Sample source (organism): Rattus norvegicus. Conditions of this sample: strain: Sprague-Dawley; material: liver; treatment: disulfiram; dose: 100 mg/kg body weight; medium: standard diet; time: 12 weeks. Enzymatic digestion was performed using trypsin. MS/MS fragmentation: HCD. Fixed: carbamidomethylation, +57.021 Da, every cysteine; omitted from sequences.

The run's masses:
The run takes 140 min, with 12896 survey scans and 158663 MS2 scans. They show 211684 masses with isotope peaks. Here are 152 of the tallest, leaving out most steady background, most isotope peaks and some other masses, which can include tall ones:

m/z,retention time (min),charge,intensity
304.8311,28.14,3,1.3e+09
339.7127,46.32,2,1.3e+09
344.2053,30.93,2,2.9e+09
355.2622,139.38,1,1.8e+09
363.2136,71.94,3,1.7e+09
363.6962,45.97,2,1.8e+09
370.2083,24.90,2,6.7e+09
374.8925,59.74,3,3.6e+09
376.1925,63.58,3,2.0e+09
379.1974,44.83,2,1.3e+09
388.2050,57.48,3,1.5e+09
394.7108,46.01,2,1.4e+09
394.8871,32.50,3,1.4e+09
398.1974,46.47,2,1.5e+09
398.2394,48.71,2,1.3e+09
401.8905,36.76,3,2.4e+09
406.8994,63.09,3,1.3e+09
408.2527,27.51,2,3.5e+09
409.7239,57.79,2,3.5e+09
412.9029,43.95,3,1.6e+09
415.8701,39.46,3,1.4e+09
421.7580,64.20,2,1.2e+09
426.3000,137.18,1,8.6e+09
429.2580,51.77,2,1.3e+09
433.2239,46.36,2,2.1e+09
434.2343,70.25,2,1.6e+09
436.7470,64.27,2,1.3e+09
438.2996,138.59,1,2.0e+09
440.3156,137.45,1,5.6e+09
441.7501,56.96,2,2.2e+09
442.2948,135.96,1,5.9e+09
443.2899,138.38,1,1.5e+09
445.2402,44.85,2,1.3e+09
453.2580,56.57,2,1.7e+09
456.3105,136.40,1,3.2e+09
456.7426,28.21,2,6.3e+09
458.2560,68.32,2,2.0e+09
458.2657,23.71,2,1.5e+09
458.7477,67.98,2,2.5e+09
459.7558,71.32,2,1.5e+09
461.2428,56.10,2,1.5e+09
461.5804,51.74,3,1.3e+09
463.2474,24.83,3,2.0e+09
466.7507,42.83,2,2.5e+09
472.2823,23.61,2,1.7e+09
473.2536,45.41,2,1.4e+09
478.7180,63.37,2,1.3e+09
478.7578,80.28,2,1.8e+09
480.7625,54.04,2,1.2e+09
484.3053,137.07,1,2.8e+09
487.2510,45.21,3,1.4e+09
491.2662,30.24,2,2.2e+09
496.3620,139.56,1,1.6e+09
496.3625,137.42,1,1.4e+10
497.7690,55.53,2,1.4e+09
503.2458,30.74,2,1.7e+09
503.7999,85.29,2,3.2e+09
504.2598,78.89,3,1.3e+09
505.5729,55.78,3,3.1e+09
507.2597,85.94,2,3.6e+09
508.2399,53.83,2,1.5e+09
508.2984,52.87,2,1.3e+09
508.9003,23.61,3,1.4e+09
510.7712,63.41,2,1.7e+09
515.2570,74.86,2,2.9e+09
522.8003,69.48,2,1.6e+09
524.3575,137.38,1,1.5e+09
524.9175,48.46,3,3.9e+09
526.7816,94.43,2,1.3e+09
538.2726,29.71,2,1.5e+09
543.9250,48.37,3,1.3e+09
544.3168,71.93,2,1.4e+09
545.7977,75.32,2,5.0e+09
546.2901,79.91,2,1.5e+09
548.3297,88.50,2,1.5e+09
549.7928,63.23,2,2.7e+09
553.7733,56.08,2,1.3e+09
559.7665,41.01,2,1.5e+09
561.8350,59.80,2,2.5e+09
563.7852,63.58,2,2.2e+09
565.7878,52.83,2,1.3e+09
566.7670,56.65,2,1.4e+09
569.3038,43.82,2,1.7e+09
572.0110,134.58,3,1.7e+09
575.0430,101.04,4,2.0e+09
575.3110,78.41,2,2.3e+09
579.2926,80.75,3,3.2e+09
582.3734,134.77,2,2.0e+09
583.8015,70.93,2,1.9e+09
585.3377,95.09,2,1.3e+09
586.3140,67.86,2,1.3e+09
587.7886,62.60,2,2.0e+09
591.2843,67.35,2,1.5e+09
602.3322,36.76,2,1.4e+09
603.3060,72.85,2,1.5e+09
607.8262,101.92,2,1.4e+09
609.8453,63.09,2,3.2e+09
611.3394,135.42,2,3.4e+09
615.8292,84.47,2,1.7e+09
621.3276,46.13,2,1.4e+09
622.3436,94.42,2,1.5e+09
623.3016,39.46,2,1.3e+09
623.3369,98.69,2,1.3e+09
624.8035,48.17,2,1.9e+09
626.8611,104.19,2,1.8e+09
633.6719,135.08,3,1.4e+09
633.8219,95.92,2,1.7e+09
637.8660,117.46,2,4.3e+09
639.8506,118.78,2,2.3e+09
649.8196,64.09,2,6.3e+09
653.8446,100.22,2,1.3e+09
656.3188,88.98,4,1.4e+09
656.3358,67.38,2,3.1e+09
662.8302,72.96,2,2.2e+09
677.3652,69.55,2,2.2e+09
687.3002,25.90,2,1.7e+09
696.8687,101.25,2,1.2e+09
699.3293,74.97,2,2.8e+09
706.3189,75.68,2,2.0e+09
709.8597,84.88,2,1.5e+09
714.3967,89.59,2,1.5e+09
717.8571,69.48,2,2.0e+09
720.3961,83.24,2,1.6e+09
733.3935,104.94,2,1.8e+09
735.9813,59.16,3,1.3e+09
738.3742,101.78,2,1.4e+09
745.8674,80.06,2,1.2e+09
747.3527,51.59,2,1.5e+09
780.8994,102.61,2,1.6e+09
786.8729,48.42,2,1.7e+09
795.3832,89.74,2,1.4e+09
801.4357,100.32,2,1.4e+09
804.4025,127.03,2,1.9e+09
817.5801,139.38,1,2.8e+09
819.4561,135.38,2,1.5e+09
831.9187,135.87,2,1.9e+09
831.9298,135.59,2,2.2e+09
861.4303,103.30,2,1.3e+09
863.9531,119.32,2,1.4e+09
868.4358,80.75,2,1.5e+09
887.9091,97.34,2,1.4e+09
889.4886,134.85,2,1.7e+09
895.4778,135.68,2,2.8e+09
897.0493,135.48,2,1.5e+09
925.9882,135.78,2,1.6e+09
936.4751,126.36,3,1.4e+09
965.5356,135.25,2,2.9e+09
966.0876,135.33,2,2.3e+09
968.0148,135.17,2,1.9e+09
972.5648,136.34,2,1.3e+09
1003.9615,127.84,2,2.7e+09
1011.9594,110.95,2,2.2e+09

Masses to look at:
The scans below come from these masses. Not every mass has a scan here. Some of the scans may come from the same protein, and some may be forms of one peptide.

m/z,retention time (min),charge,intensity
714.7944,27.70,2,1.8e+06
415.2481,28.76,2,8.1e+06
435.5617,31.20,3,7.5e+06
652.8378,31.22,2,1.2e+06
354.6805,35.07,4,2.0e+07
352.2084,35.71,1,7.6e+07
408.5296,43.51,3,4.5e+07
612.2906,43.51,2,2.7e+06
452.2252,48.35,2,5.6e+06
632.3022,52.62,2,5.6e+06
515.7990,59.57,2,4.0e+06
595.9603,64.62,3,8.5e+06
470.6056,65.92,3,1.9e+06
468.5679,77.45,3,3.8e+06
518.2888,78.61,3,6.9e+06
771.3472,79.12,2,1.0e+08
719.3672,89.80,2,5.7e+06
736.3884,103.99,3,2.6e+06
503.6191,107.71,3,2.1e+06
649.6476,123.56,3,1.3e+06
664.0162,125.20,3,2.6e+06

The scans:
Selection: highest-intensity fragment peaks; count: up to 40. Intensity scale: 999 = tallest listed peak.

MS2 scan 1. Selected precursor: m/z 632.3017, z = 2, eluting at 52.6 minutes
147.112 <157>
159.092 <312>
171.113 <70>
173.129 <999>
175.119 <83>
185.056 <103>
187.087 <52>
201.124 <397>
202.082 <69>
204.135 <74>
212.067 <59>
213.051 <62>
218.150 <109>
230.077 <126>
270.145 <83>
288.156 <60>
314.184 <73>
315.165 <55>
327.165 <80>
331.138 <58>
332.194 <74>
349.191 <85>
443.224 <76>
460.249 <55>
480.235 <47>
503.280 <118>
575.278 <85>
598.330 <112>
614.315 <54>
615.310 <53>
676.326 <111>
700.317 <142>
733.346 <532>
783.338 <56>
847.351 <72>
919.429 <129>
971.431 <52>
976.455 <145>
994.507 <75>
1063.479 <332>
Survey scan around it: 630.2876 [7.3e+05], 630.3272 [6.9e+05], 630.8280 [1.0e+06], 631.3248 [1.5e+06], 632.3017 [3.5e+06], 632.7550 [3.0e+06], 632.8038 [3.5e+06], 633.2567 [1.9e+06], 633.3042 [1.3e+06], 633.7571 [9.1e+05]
Identified fragments:
y1 +K	147.112
y2 +G	204.135
y3 +Q	332.194
y4 +Q	460.249
y5 +D	575.278
y6 +T	676.326
y7 +G	733.346
y8 +W	919.429
y9 +G	976.455
y10 +S	1063.479
b2 +SL	201.124
b3 +S	288.156
y3-H2O	314.184
y3-NH3	315.165
y4-NH3	443.224
b3-H2O	270.145
b4-H2O	327.165
a2	173.129
internal SGW	331.138
Imm-W	159.092
Suggested sequence: SLSGWGTDQQGK
Conf.: 99%
Also possible: -
Source protein: Poly (ADP-ribose) polymerase family, member 9 (Parp9, A0A8I6AD67)

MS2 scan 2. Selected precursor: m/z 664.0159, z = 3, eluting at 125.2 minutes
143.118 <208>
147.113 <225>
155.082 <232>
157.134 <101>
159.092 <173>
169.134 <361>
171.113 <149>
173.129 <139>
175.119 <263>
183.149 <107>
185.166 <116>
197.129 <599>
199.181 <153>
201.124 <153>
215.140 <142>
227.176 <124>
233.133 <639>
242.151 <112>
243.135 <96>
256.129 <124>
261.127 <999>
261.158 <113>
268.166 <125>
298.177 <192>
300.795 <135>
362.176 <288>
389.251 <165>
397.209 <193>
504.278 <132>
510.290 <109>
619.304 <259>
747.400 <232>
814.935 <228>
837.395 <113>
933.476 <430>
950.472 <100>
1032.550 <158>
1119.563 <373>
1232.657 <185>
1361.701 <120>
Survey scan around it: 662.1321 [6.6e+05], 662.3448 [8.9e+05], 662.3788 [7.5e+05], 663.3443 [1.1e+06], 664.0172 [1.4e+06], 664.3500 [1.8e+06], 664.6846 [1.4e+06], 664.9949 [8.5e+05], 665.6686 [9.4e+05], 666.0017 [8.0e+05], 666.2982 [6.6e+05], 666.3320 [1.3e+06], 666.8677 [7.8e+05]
Identified fragments:
y1 +R	175.119
y3 +LT	389.251
y4 +D	504.278
y5 +D	619.304
y6 +K	747.400
y7 +W	933.476
y8 +V	1032.550
y9 +S	1119.563
y10 +L	1232.657
y11 +E	1361.701
y14++ +PGI	814.935
b2 +M[+15.9949]L	261.127
b3 +T	362.176
b2-CH4SO	197.129
b3-CH4SO	298.177
a2	233.133
internal GI-CO	143.118
internal PG	155.082
internal GI	171.113
internal LS-CO	173.129
internal LS	201.124
internal LT	215.140
internal IE	243.135
internal TPG	256.129
internal PGI	268.166
internal PGIE	397.209
internal PGIEL	510.290
Imm-W	159.092
Suggested sequence: M[+15.9949]LTPGIELSVWKDDLTR
Conf.: 99%
Also possible: -
Source protein: Poly (ADP-ribose) polymerase family, member 9 (Parp9, A0A8I6AD67)

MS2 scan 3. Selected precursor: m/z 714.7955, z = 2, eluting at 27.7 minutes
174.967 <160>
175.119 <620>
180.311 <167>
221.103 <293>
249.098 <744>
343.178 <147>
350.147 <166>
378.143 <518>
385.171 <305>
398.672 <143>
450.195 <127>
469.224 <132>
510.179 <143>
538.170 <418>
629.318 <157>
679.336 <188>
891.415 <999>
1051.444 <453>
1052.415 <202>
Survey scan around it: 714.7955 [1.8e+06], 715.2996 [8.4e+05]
Identified fragments:
y1 +R	175.119
y7	679.336
y9 +PD	891.415
y10 +C	1051.444
b2 +[-17.0265]-QH	249.098
b3 +E	378.143
b4 +C	538.170
a2	221.103
a3	350.147
a4	510.179
Suggested sequence: [-17.0265]-QHECPDSAGTSTR
Conf.: 90%
Also possible: -
Source protein: Solute carrier family 23 member 1 (Slc23a1, Q9WTW7)

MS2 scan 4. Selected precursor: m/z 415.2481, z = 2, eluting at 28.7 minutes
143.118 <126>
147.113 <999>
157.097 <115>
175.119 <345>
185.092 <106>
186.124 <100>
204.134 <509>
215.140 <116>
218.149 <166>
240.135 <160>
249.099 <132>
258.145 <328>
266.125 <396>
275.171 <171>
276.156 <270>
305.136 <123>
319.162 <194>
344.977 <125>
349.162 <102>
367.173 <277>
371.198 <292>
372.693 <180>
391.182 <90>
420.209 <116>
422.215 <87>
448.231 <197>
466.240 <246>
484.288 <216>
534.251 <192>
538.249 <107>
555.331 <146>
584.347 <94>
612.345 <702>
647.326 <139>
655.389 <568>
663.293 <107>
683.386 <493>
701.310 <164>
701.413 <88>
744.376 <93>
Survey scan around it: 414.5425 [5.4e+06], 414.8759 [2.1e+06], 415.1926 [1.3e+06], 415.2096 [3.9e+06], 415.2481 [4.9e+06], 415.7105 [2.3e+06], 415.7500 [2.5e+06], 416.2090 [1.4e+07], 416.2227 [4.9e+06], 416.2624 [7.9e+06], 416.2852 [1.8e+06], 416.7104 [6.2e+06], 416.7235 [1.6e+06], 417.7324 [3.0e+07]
Identified fragments:
y1 +K	147.113
y2 +A	218.149
y3 +G	275.171
b3 +RVD	371.198
b4 +L	484.288
b5 +A	555.331
b6 +G	612.345
b7 +A	683.386
y3-NH3	258.145
a6	584.347
a7	655.389
Suggested sequence: RVDLAGAK
Conf.: 98%
Also possible: -
Source protein: Septin-9 (Septin9, Q9QZR6)

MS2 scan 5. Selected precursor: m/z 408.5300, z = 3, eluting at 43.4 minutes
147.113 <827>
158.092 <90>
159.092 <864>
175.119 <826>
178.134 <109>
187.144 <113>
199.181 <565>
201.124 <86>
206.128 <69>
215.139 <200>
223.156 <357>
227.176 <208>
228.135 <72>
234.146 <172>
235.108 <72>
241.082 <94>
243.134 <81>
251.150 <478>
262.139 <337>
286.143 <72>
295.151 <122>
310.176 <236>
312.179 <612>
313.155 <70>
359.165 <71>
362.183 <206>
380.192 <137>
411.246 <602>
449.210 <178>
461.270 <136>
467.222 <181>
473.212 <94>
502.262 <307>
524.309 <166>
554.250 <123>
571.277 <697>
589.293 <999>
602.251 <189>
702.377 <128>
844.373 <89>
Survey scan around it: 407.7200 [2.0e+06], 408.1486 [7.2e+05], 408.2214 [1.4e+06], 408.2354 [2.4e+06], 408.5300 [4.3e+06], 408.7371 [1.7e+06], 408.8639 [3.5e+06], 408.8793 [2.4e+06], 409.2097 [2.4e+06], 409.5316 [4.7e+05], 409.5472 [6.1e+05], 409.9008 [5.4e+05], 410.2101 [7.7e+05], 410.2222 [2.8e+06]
Identified fragments:
y1 +R	175.119
y2 +H	312.179
y3 +V	411.246
y3++	206.128
y4 +C	571.277
y4++	286.143
b2 +HL	251.150
b3 +E	380.192
b4 +S	467.222
y1-NH3	158.092
y2-NH3	295.151
y4-NH3	554.250
b3-H2O	362.183
b4-H2O	449.210
a2	223.156
internal LE-CO	215.139
internal LE	243.134
Imm-W	159.092
Suggested sequence: HLESWCVHR
Conf.: 99%
Also possible: -
Source protein: NADH dehydrogenase [ubiquinone] 1 beta subcomplex subunit 9 (Ndufb9, B5DER0)

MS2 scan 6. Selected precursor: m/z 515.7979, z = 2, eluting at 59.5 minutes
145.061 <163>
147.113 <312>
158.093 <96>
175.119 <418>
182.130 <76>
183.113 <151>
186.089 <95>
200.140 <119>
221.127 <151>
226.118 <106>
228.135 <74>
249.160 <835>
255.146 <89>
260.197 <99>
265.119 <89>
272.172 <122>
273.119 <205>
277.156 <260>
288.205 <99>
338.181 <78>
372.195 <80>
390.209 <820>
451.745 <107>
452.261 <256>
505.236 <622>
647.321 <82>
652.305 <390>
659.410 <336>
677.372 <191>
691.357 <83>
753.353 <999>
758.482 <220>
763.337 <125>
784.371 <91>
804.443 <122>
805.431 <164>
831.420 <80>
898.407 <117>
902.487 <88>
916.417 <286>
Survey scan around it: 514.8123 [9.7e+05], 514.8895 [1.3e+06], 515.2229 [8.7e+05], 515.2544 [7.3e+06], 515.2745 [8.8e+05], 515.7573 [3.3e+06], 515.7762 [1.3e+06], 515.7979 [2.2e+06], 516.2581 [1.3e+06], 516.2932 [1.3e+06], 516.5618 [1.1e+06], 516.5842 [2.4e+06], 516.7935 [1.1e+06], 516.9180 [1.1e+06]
Identified fragments:
y1 +K	147.113
y2 +L	260.197
y6	659.410
y7 +V	758.482
b2 +SG	145.061
b3 +Q	273.119
Suggested sequence: SGQVAQSILK
Conf.: 99%
Also possible: -
Source protein: Poly (ADP-ribose) polymerase family, member 9 (Parp9, A0A8I6AD67)

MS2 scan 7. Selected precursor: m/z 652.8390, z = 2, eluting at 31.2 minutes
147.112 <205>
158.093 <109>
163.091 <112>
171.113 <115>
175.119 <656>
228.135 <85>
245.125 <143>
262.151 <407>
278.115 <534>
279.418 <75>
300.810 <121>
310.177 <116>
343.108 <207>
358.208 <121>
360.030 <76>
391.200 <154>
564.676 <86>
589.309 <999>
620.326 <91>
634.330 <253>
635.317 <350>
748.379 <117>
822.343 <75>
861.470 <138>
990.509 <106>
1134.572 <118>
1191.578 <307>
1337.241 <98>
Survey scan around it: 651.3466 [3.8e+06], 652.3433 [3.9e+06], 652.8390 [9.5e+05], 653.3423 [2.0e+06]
Identified fragments:
y1 +K	147.112
y5	620.326
y6 +Q	748.379
y7 +I	861.470
y8 +E	990.509
y10 +GS	1134.572
y11 +G	1191.578
b2 +IG	171.113
b3 +G	228.135
Suggested sequence: IGGSEIQEESKK
Conf.: 99%
Also possible: -
Source protein: Poly (ADP-ribose) polymerase family, member 9 (Parp9, A0A8I6AD67)

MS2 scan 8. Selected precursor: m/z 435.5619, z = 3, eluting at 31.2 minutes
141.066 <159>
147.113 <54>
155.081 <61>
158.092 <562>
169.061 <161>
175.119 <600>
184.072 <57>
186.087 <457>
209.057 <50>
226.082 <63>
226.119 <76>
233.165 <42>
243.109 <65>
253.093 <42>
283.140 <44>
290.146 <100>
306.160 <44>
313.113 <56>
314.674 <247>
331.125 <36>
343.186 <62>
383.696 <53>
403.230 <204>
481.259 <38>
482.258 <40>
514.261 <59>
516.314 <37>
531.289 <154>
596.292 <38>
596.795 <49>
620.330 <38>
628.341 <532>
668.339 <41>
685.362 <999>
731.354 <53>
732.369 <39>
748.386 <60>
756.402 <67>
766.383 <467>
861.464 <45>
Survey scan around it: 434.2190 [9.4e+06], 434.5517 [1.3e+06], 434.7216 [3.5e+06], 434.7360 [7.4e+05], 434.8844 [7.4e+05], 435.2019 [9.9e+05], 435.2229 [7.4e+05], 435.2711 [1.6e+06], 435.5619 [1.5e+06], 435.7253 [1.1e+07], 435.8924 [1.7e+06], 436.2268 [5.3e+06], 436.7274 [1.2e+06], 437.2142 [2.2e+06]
Same neutral mass as scan 7, in a different charge state and at about the same time. Recurring here: that scan's y1, y5, y6 and y7.
Identified fragments:
y1 +K	147.113
y5	620.330
y6 +Q	748.386
y7 +I	861.464
y11++	596.292
b7	685.362
y6-NH3	731.354
internal GGSE	331.125
y11++ iso1	596.795
Suggested sequence: IGGSEIQEESKK
Conf.: 90%
Also possible: -
Source protein: Poly (ADP-ribose) polymerase family, member 9 (Parp9, A0A8I6AD67)
Likely co-fragmented peptide: NAGPQIDR (2+), giving y1 175.119, b2 186.087, b3 243.109, y2 290.146, y3 403.230, y4 531.289, y5 628.341, y7 756.402

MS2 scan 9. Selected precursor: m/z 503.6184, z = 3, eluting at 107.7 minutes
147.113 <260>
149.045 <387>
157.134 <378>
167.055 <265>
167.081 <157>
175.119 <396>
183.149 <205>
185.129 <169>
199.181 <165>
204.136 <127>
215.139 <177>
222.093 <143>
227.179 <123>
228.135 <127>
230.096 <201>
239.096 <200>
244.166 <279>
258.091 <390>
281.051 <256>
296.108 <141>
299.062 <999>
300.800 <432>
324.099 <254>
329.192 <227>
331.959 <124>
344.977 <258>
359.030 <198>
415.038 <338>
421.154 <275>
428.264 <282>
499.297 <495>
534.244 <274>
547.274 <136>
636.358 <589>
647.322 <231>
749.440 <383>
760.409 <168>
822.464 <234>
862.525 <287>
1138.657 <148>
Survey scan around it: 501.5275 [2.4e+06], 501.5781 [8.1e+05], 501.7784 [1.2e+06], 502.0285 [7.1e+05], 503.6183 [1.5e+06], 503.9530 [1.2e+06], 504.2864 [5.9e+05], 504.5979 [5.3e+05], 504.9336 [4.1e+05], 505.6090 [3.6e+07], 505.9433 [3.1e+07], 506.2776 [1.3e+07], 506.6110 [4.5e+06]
Identified fragments:
y1 +R	175.119
y3 +GP	329.192
y4 +V	428.264
y5 +A	499.297
y6 +H	636.358
y7 +I	749.440
y8 +I	862.525
y10 +YL	1138.657
b4	534.244
b5 +L	647.322
b6 +I	760.409
a2	183.149
internal AVG	228.135
internal PCY	421.154
Suggested sequence: LPCYLIIHAVGPR
Conf.: 99%
Also possible: -
Source protein: Poly (ADP-ribose) polymerase family, member 9 (Parp9, A0A8I6AD67)

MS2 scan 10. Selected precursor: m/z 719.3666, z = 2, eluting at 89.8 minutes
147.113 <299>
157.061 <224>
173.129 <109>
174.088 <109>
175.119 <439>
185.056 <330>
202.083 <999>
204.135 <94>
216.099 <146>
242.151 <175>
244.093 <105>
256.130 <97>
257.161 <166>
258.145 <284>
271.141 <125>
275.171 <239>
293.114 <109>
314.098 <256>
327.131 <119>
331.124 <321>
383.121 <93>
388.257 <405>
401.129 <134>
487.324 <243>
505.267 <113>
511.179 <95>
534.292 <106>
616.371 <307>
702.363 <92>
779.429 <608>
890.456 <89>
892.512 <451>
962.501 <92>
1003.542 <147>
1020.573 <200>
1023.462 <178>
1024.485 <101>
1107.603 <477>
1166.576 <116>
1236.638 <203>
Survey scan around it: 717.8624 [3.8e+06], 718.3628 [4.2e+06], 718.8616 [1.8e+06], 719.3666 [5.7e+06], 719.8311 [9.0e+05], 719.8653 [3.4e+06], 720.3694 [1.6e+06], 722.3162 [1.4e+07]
Identified fragments:
y1 +K	147.113
y2 +Q	275.171
y3 +L	388.257
y4 +V	487.324
y5 +E	616.371
y6 +Y	779.429
y7 +L	892.512
y8 +Q	1020.573
y9 +S	1107.603
y10 +E	1236.638
b2 +SN	202.083
b3 +E	331.124
y2-H2O	257.161
y2-NH3	258.145
y8-NH3	1003.542
b2-NH3	185.056
b3-NH3	314.098
b4-NH3	401.129
a2	174.088
internal SQ	216.099
internal QL	242.151
internal NE	244.093
internal YE	293.114
internal LYEV	505.267
Suggested sequence: SNESQLYEVLQK
Conf.: 99%
Also possible: -
Source protein: Poly (ADP-ribose) polymerase family, member 9 (Parp9, A0A8I6AD67)

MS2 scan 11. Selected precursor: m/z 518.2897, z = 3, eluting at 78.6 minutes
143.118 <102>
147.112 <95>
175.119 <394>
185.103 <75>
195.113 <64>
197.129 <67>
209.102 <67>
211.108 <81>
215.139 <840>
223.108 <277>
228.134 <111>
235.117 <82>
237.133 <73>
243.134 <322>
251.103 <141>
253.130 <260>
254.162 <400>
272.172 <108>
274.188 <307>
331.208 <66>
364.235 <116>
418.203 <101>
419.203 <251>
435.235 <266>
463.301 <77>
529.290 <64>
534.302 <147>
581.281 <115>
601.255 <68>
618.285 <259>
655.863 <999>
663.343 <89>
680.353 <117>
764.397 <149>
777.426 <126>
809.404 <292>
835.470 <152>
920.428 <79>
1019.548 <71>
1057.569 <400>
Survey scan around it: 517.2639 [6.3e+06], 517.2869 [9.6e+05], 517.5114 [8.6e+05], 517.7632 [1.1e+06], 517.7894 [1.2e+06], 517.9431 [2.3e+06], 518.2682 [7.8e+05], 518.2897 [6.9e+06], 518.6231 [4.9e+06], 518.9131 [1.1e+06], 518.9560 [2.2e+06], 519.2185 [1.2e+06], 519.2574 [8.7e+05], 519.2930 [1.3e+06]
Identified fragments:
y1 +R	175.119
y3 +PY	435.235
y4 +V	534.302
y5 +E	663.343
y6 +T	764.397
y9 +PPV	1057.569
y9++	529.290
y11++ +PR	655.863
b2 +LE	243.134
b9	1019.548
y3-NH3	418.203
a2	215.139
internal PP	195.113
internal PV	197.129
internal PR	254.162
Suggested sequence: LEPRPPVTEVPYR
Conf.: 99%
Also possible: -
Source protein: Septin-9 (Septin9, Q9QZR6)
Likely co-fragmented peptide: LLHVAVSDVNDDVR (3+), giving y2 274.188, b3 364.235, b4 463.301, y5 618.285, b8 835.470

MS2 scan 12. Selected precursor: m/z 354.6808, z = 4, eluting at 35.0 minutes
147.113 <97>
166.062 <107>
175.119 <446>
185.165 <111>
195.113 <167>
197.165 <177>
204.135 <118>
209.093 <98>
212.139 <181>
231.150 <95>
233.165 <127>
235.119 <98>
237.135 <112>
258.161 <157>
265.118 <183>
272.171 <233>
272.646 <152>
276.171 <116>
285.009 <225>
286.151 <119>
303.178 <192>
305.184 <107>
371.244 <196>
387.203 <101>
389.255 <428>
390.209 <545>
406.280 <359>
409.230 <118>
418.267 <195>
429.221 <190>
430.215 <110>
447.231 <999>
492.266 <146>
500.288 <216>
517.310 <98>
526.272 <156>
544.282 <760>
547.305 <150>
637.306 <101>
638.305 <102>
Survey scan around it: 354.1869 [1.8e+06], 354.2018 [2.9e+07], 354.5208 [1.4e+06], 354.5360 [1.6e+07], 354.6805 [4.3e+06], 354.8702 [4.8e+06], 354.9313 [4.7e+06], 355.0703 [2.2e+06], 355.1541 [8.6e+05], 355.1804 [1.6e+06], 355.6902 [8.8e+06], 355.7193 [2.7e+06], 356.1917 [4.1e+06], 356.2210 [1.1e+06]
Identified fragments: none made
Suggested sequence: not identified

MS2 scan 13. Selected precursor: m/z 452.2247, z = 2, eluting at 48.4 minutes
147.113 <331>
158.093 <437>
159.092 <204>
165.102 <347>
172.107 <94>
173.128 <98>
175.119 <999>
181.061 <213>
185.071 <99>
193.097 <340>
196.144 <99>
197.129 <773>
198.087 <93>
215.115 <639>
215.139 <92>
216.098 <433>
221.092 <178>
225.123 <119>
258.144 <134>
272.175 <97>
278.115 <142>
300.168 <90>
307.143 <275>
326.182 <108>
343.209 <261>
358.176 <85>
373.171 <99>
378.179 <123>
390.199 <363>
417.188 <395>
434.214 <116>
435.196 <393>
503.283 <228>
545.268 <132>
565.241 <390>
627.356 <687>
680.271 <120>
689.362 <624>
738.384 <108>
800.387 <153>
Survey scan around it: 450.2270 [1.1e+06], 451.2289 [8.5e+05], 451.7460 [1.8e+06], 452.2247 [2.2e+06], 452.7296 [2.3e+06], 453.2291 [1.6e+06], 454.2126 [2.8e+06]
Identified fragments:
y1 +K	147.113
b3 +ASV	258.144
b4 +D	373.171
Suggested sequence: ASVDSAPEK
Conf.: 35%
Also possible: -
Source protein: Ankyrin repeat domain-containing protein 11 (Ankrd11, A0A8I6AA00), if the peptide is right

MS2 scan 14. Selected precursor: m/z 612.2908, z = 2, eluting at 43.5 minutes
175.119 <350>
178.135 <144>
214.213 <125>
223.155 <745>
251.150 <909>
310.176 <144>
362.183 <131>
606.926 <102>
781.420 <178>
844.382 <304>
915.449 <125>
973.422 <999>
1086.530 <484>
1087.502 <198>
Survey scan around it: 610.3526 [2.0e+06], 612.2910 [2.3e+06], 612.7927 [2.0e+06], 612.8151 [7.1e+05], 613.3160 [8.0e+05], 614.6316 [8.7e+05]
Identified fragments:
y1 +R	175.119
y6	844.382
y7 +E	973.422
y8 +L	1086.530
b2 +HL	251.150
b3-H2O	362.183
a2	223.155
Suggested sequence: HLESWCVHR
Conf.: 99%
Also possible: -
Source protein: NADH dehydrogenase [ubiquinone] 1 beta subcomplex subunit 9 (Ndufb9, B5DER0)

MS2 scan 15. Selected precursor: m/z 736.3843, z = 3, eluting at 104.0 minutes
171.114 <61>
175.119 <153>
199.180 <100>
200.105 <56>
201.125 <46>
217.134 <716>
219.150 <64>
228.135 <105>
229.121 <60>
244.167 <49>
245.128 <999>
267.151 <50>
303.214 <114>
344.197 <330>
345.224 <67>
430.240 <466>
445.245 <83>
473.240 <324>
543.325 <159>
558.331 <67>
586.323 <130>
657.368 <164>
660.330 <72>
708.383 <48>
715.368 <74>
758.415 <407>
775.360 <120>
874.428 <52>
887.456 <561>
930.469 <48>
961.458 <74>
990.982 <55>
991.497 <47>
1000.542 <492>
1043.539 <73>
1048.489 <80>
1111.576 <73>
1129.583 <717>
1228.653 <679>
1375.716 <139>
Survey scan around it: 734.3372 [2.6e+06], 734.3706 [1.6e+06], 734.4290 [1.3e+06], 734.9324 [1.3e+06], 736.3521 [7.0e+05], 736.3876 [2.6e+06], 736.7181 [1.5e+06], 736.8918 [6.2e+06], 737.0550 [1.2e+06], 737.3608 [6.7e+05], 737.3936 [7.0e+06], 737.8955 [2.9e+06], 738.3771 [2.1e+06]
Identified fragments:
y1 +R	175.119
y3 +GL	345.224
y6 +AED	660.330
y7 +D	775.360
y8 +V	874.428
y9 +S	961.458
y10 +S	1048.489
b2 +VQ	228.135
b6-H2O++	344.197
b14-NH3++	708.383
Suggested sequence: VQLVQHAIQAASSVDAEDGLR
Conf.: 90%
Also possible: -
Source protein: alpha-1,2-Mannosidase (Edem3, A0A8I6AKY3)
Likely co-fragmented peptide: PFVELETNLPASR (2+), giving b2 245.128, y4 430.240, b4 473.240, y5 543.325, b5 586.323, y6 657.368, b6 715.368, y7 758.415, y8 887.456, y9 1000.542, b9 1043.539, y10 1129.583, y11 1228.653, y12 1375.716

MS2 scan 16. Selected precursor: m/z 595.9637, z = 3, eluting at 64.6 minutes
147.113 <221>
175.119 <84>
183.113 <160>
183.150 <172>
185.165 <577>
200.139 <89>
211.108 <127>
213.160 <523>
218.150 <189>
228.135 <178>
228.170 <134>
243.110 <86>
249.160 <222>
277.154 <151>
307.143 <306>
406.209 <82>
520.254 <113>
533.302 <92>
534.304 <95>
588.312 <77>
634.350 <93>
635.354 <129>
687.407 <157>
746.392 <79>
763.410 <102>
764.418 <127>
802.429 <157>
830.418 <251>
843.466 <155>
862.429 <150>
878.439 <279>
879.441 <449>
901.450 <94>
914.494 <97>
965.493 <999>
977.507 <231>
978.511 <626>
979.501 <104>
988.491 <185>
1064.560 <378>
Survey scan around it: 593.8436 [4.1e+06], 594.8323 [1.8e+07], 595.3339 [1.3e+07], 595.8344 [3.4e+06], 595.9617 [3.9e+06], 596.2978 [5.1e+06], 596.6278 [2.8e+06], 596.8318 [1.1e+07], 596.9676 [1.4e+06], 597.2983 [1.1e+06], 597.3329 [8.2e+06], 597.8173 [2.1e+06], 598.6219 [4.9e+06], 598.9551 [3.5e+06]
Identified fragments:
y1 +K	147.113
y2 +C	307.143
y3 +V	406.209
y4 +N	520.254
y7 +PNV	830.418
y8 +A	901.450
y9 +S	988.491
b2 +LN	228.135
b2-NH3	211.108
a2	200.139
Suggested sequence: LNQASFHSAPNVNVCK
Conf.: 99%
Also possible: -
Source protein: Synaptophysin-like 1 (Sypl1, A0A8I6A9F2)
Likely co-fragmented peptide: KVYDLNEIAK (2+), giving y2 218.150, b2 228.170, y6 687.407, y7 802.429, b7 862.429, y8 965.493, y9 1064.560

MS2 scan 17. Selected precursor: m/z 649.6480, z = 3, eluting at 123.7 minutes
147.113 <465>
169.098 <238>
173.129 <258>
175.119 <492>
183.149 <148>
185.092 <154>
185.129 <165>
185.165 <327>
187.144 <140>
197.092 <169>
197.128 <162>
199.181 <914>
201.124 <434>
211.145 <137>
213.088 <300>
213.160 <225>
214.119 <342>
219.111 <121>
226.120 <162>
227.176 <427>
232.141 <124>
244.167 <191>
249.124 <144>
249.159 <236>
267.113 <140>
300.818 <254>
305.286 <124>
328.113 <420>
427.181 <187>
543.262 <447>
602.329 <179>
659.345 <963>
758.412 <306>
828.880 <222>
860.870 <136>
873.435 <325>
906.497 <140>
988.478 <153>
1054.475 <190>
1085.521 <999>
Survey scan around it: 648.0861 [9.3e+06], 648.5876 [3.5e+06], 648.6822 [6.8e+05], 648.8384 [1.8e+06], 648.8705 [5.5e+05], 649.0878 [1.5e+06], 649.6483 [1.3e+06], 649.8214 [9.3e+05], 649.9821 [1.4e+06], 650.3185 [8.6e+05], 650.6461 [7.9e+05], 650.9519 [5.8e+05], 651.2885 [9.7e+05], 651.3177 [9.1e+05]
Identified fragments: none made
Suggested sequence: none found

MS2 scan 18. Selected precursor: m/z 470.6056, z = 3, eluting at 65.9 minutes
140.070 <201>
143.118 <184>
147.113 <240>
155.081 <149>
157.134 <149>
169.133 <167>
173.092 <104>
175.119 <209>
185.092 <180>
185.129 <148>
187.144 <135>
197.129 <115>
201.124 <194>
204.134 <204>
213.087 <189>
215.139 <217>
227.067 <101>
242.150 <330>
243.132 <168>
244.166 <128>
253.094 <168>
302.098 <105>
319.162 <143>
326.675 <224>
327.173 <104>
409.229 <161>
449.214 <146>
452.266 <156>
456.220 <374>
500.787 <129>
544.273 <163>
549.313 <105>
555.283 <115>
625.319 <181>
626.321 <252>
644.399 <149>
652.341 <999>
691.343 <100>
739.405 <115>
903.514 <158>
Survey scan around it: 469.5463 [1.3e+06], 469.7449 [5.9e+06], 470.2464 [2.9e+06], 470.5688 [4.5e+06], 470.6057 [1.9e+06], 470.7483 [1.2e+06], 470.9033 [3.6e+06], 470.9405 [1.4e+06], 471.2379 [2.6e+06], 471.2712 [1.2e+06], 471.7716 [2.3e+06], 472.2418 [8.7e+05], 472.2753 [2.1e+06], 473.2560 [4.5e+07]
Identified fragments:
y1 +R	175.119
y8	903.514
y8++	452.266
y9++ +P	500.787
y10++ +P	549.313
y12+++ +GA	409.229
b2 +LA	185.129
b3 +G	242.150
a2	157.134
Suggested sequence: LAGAPPPPVHAINR
Conf.: 90%
Also possible: -
Source protein: Solute carrier family 23 member 1 (Slc23a1, Q9WTW7)

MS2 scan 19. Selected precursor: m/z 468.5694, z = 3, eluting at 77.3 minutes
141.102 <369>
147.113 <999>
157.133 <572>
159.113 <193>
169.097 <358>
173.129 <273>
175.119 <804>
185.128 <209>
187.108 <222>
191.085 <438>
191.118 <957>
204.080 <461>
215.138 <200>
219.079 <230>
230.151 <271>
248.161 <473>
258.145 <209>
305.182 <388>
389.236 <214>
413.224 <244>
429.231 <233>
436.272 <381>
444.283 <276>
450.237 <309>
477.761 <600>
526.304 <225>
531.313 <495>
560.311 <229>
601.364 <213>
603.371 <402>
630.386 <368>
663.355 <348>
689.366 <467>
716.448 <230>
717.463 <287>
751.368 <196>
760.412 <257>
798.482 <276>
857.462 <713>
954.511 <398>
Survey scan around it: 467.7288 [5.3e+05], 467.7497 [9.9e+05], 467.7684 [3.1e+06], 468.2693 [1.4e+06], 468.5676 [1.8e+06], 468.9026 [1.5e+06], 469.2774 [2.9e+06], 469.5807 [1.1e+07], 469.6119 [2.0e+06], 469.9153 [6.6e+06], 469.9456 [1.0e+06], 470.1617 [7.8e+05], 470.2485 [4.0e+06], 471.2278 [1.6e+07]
Identified fragments:
y1 +R	175.119
y3 +TH	413.224
y4 +L	526.304
y5 +Y	689.366
y6 +A	760.412
y7 +P	857.462
y7++	429.231
y8 +P	954.511
y8++	477.761
a2	191.118
Suggested sequence: AFCAPPAYLTHR
Conf.: 99%
Also possible: -
Source protein: NADH dehydrogenase [ubiquinone] 1 beta subcomplex subunit 9 (Ndufb9, B5DER0)

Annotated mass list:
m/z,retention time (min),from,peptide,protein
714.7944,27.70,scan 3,[-17.0265]-QHECPDSAGTSTR,Slc23a1
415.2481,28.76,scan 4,RVDLAGAK,Septin9
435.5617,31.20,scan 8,IGGSEIQEESKK,Parp9
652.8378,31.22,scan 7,IGGSEIQEESKK,Parp9
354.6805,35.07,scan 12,no label,-
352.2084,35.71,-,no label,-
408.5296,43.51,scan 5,HLESWCVHR,Ndufb9
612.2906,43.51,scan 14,HLESWCVHR,Ndufb9
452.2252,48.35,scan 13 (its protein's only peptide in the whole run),ASVDSAPEK (only a guess),"Ankrd11, if the peptide is right (rests on one peptide)"
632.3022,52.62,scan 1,SLSGWGTDQQGK,Parp9
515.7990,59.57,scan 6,SGQVAQSILK,Parp9
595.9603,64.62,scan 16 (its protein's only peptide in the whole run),LNQASFHSAPNVNVCK,Sypl1 (rests on one peptide)
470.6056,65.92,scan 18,LAGAPPPPVHAINR,Slc23a1
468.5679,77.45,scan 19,AFCAPPAYLTHR,Ndufb9
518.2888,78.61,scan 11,LEPRPPVTEVPYR,Septin9
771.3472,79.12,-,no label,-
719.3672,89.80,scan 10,SNESQLYEVLQK,Parp9
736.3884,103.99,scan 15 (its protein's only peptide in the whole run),VQLVQHAIQAASSVDAEDGLR,Edem3 (rests on one peptide)
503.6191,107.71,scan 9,LPCYLIIHAVGPR,Parp9
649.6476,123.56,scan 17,no label,-
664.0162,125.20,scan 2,M[+15.9949]LTPGIELSVWKDDLTR,Parp9

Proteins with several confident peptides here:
- Scans 1, 2, 6, 7, 8, 9 and 10: 6 peptides of Poly (ADP-ribose) polymerase family, member 9 (Parp9, A0A8I6AD67). These scans cover residues 141-152, 179-195, 222-233, 254-266, 416-425 and 693-704 of its 930 residues.
- Scans 3 and 18: 2 peptides of Solute carrier family 23 member 1 (Slc23a1, Q9WTW7). These scans cover residues 12-24 and 352-365 of its 604 residues.
- Scans 4 and 11: 2 peptides of Septin-9 (Septin9, Q9QZR6). These scans cover residues 74-81 and 205-217 of its 564 residues.
- Scans 5, 14 and 19: 2 peptides of NADH dehydrogenase [ubiquinone] 1 beta subcomplex subunit 9 (Ndufb9, B5DER0). These scans cover residues 2-13 and 26-34 of its 179 residues.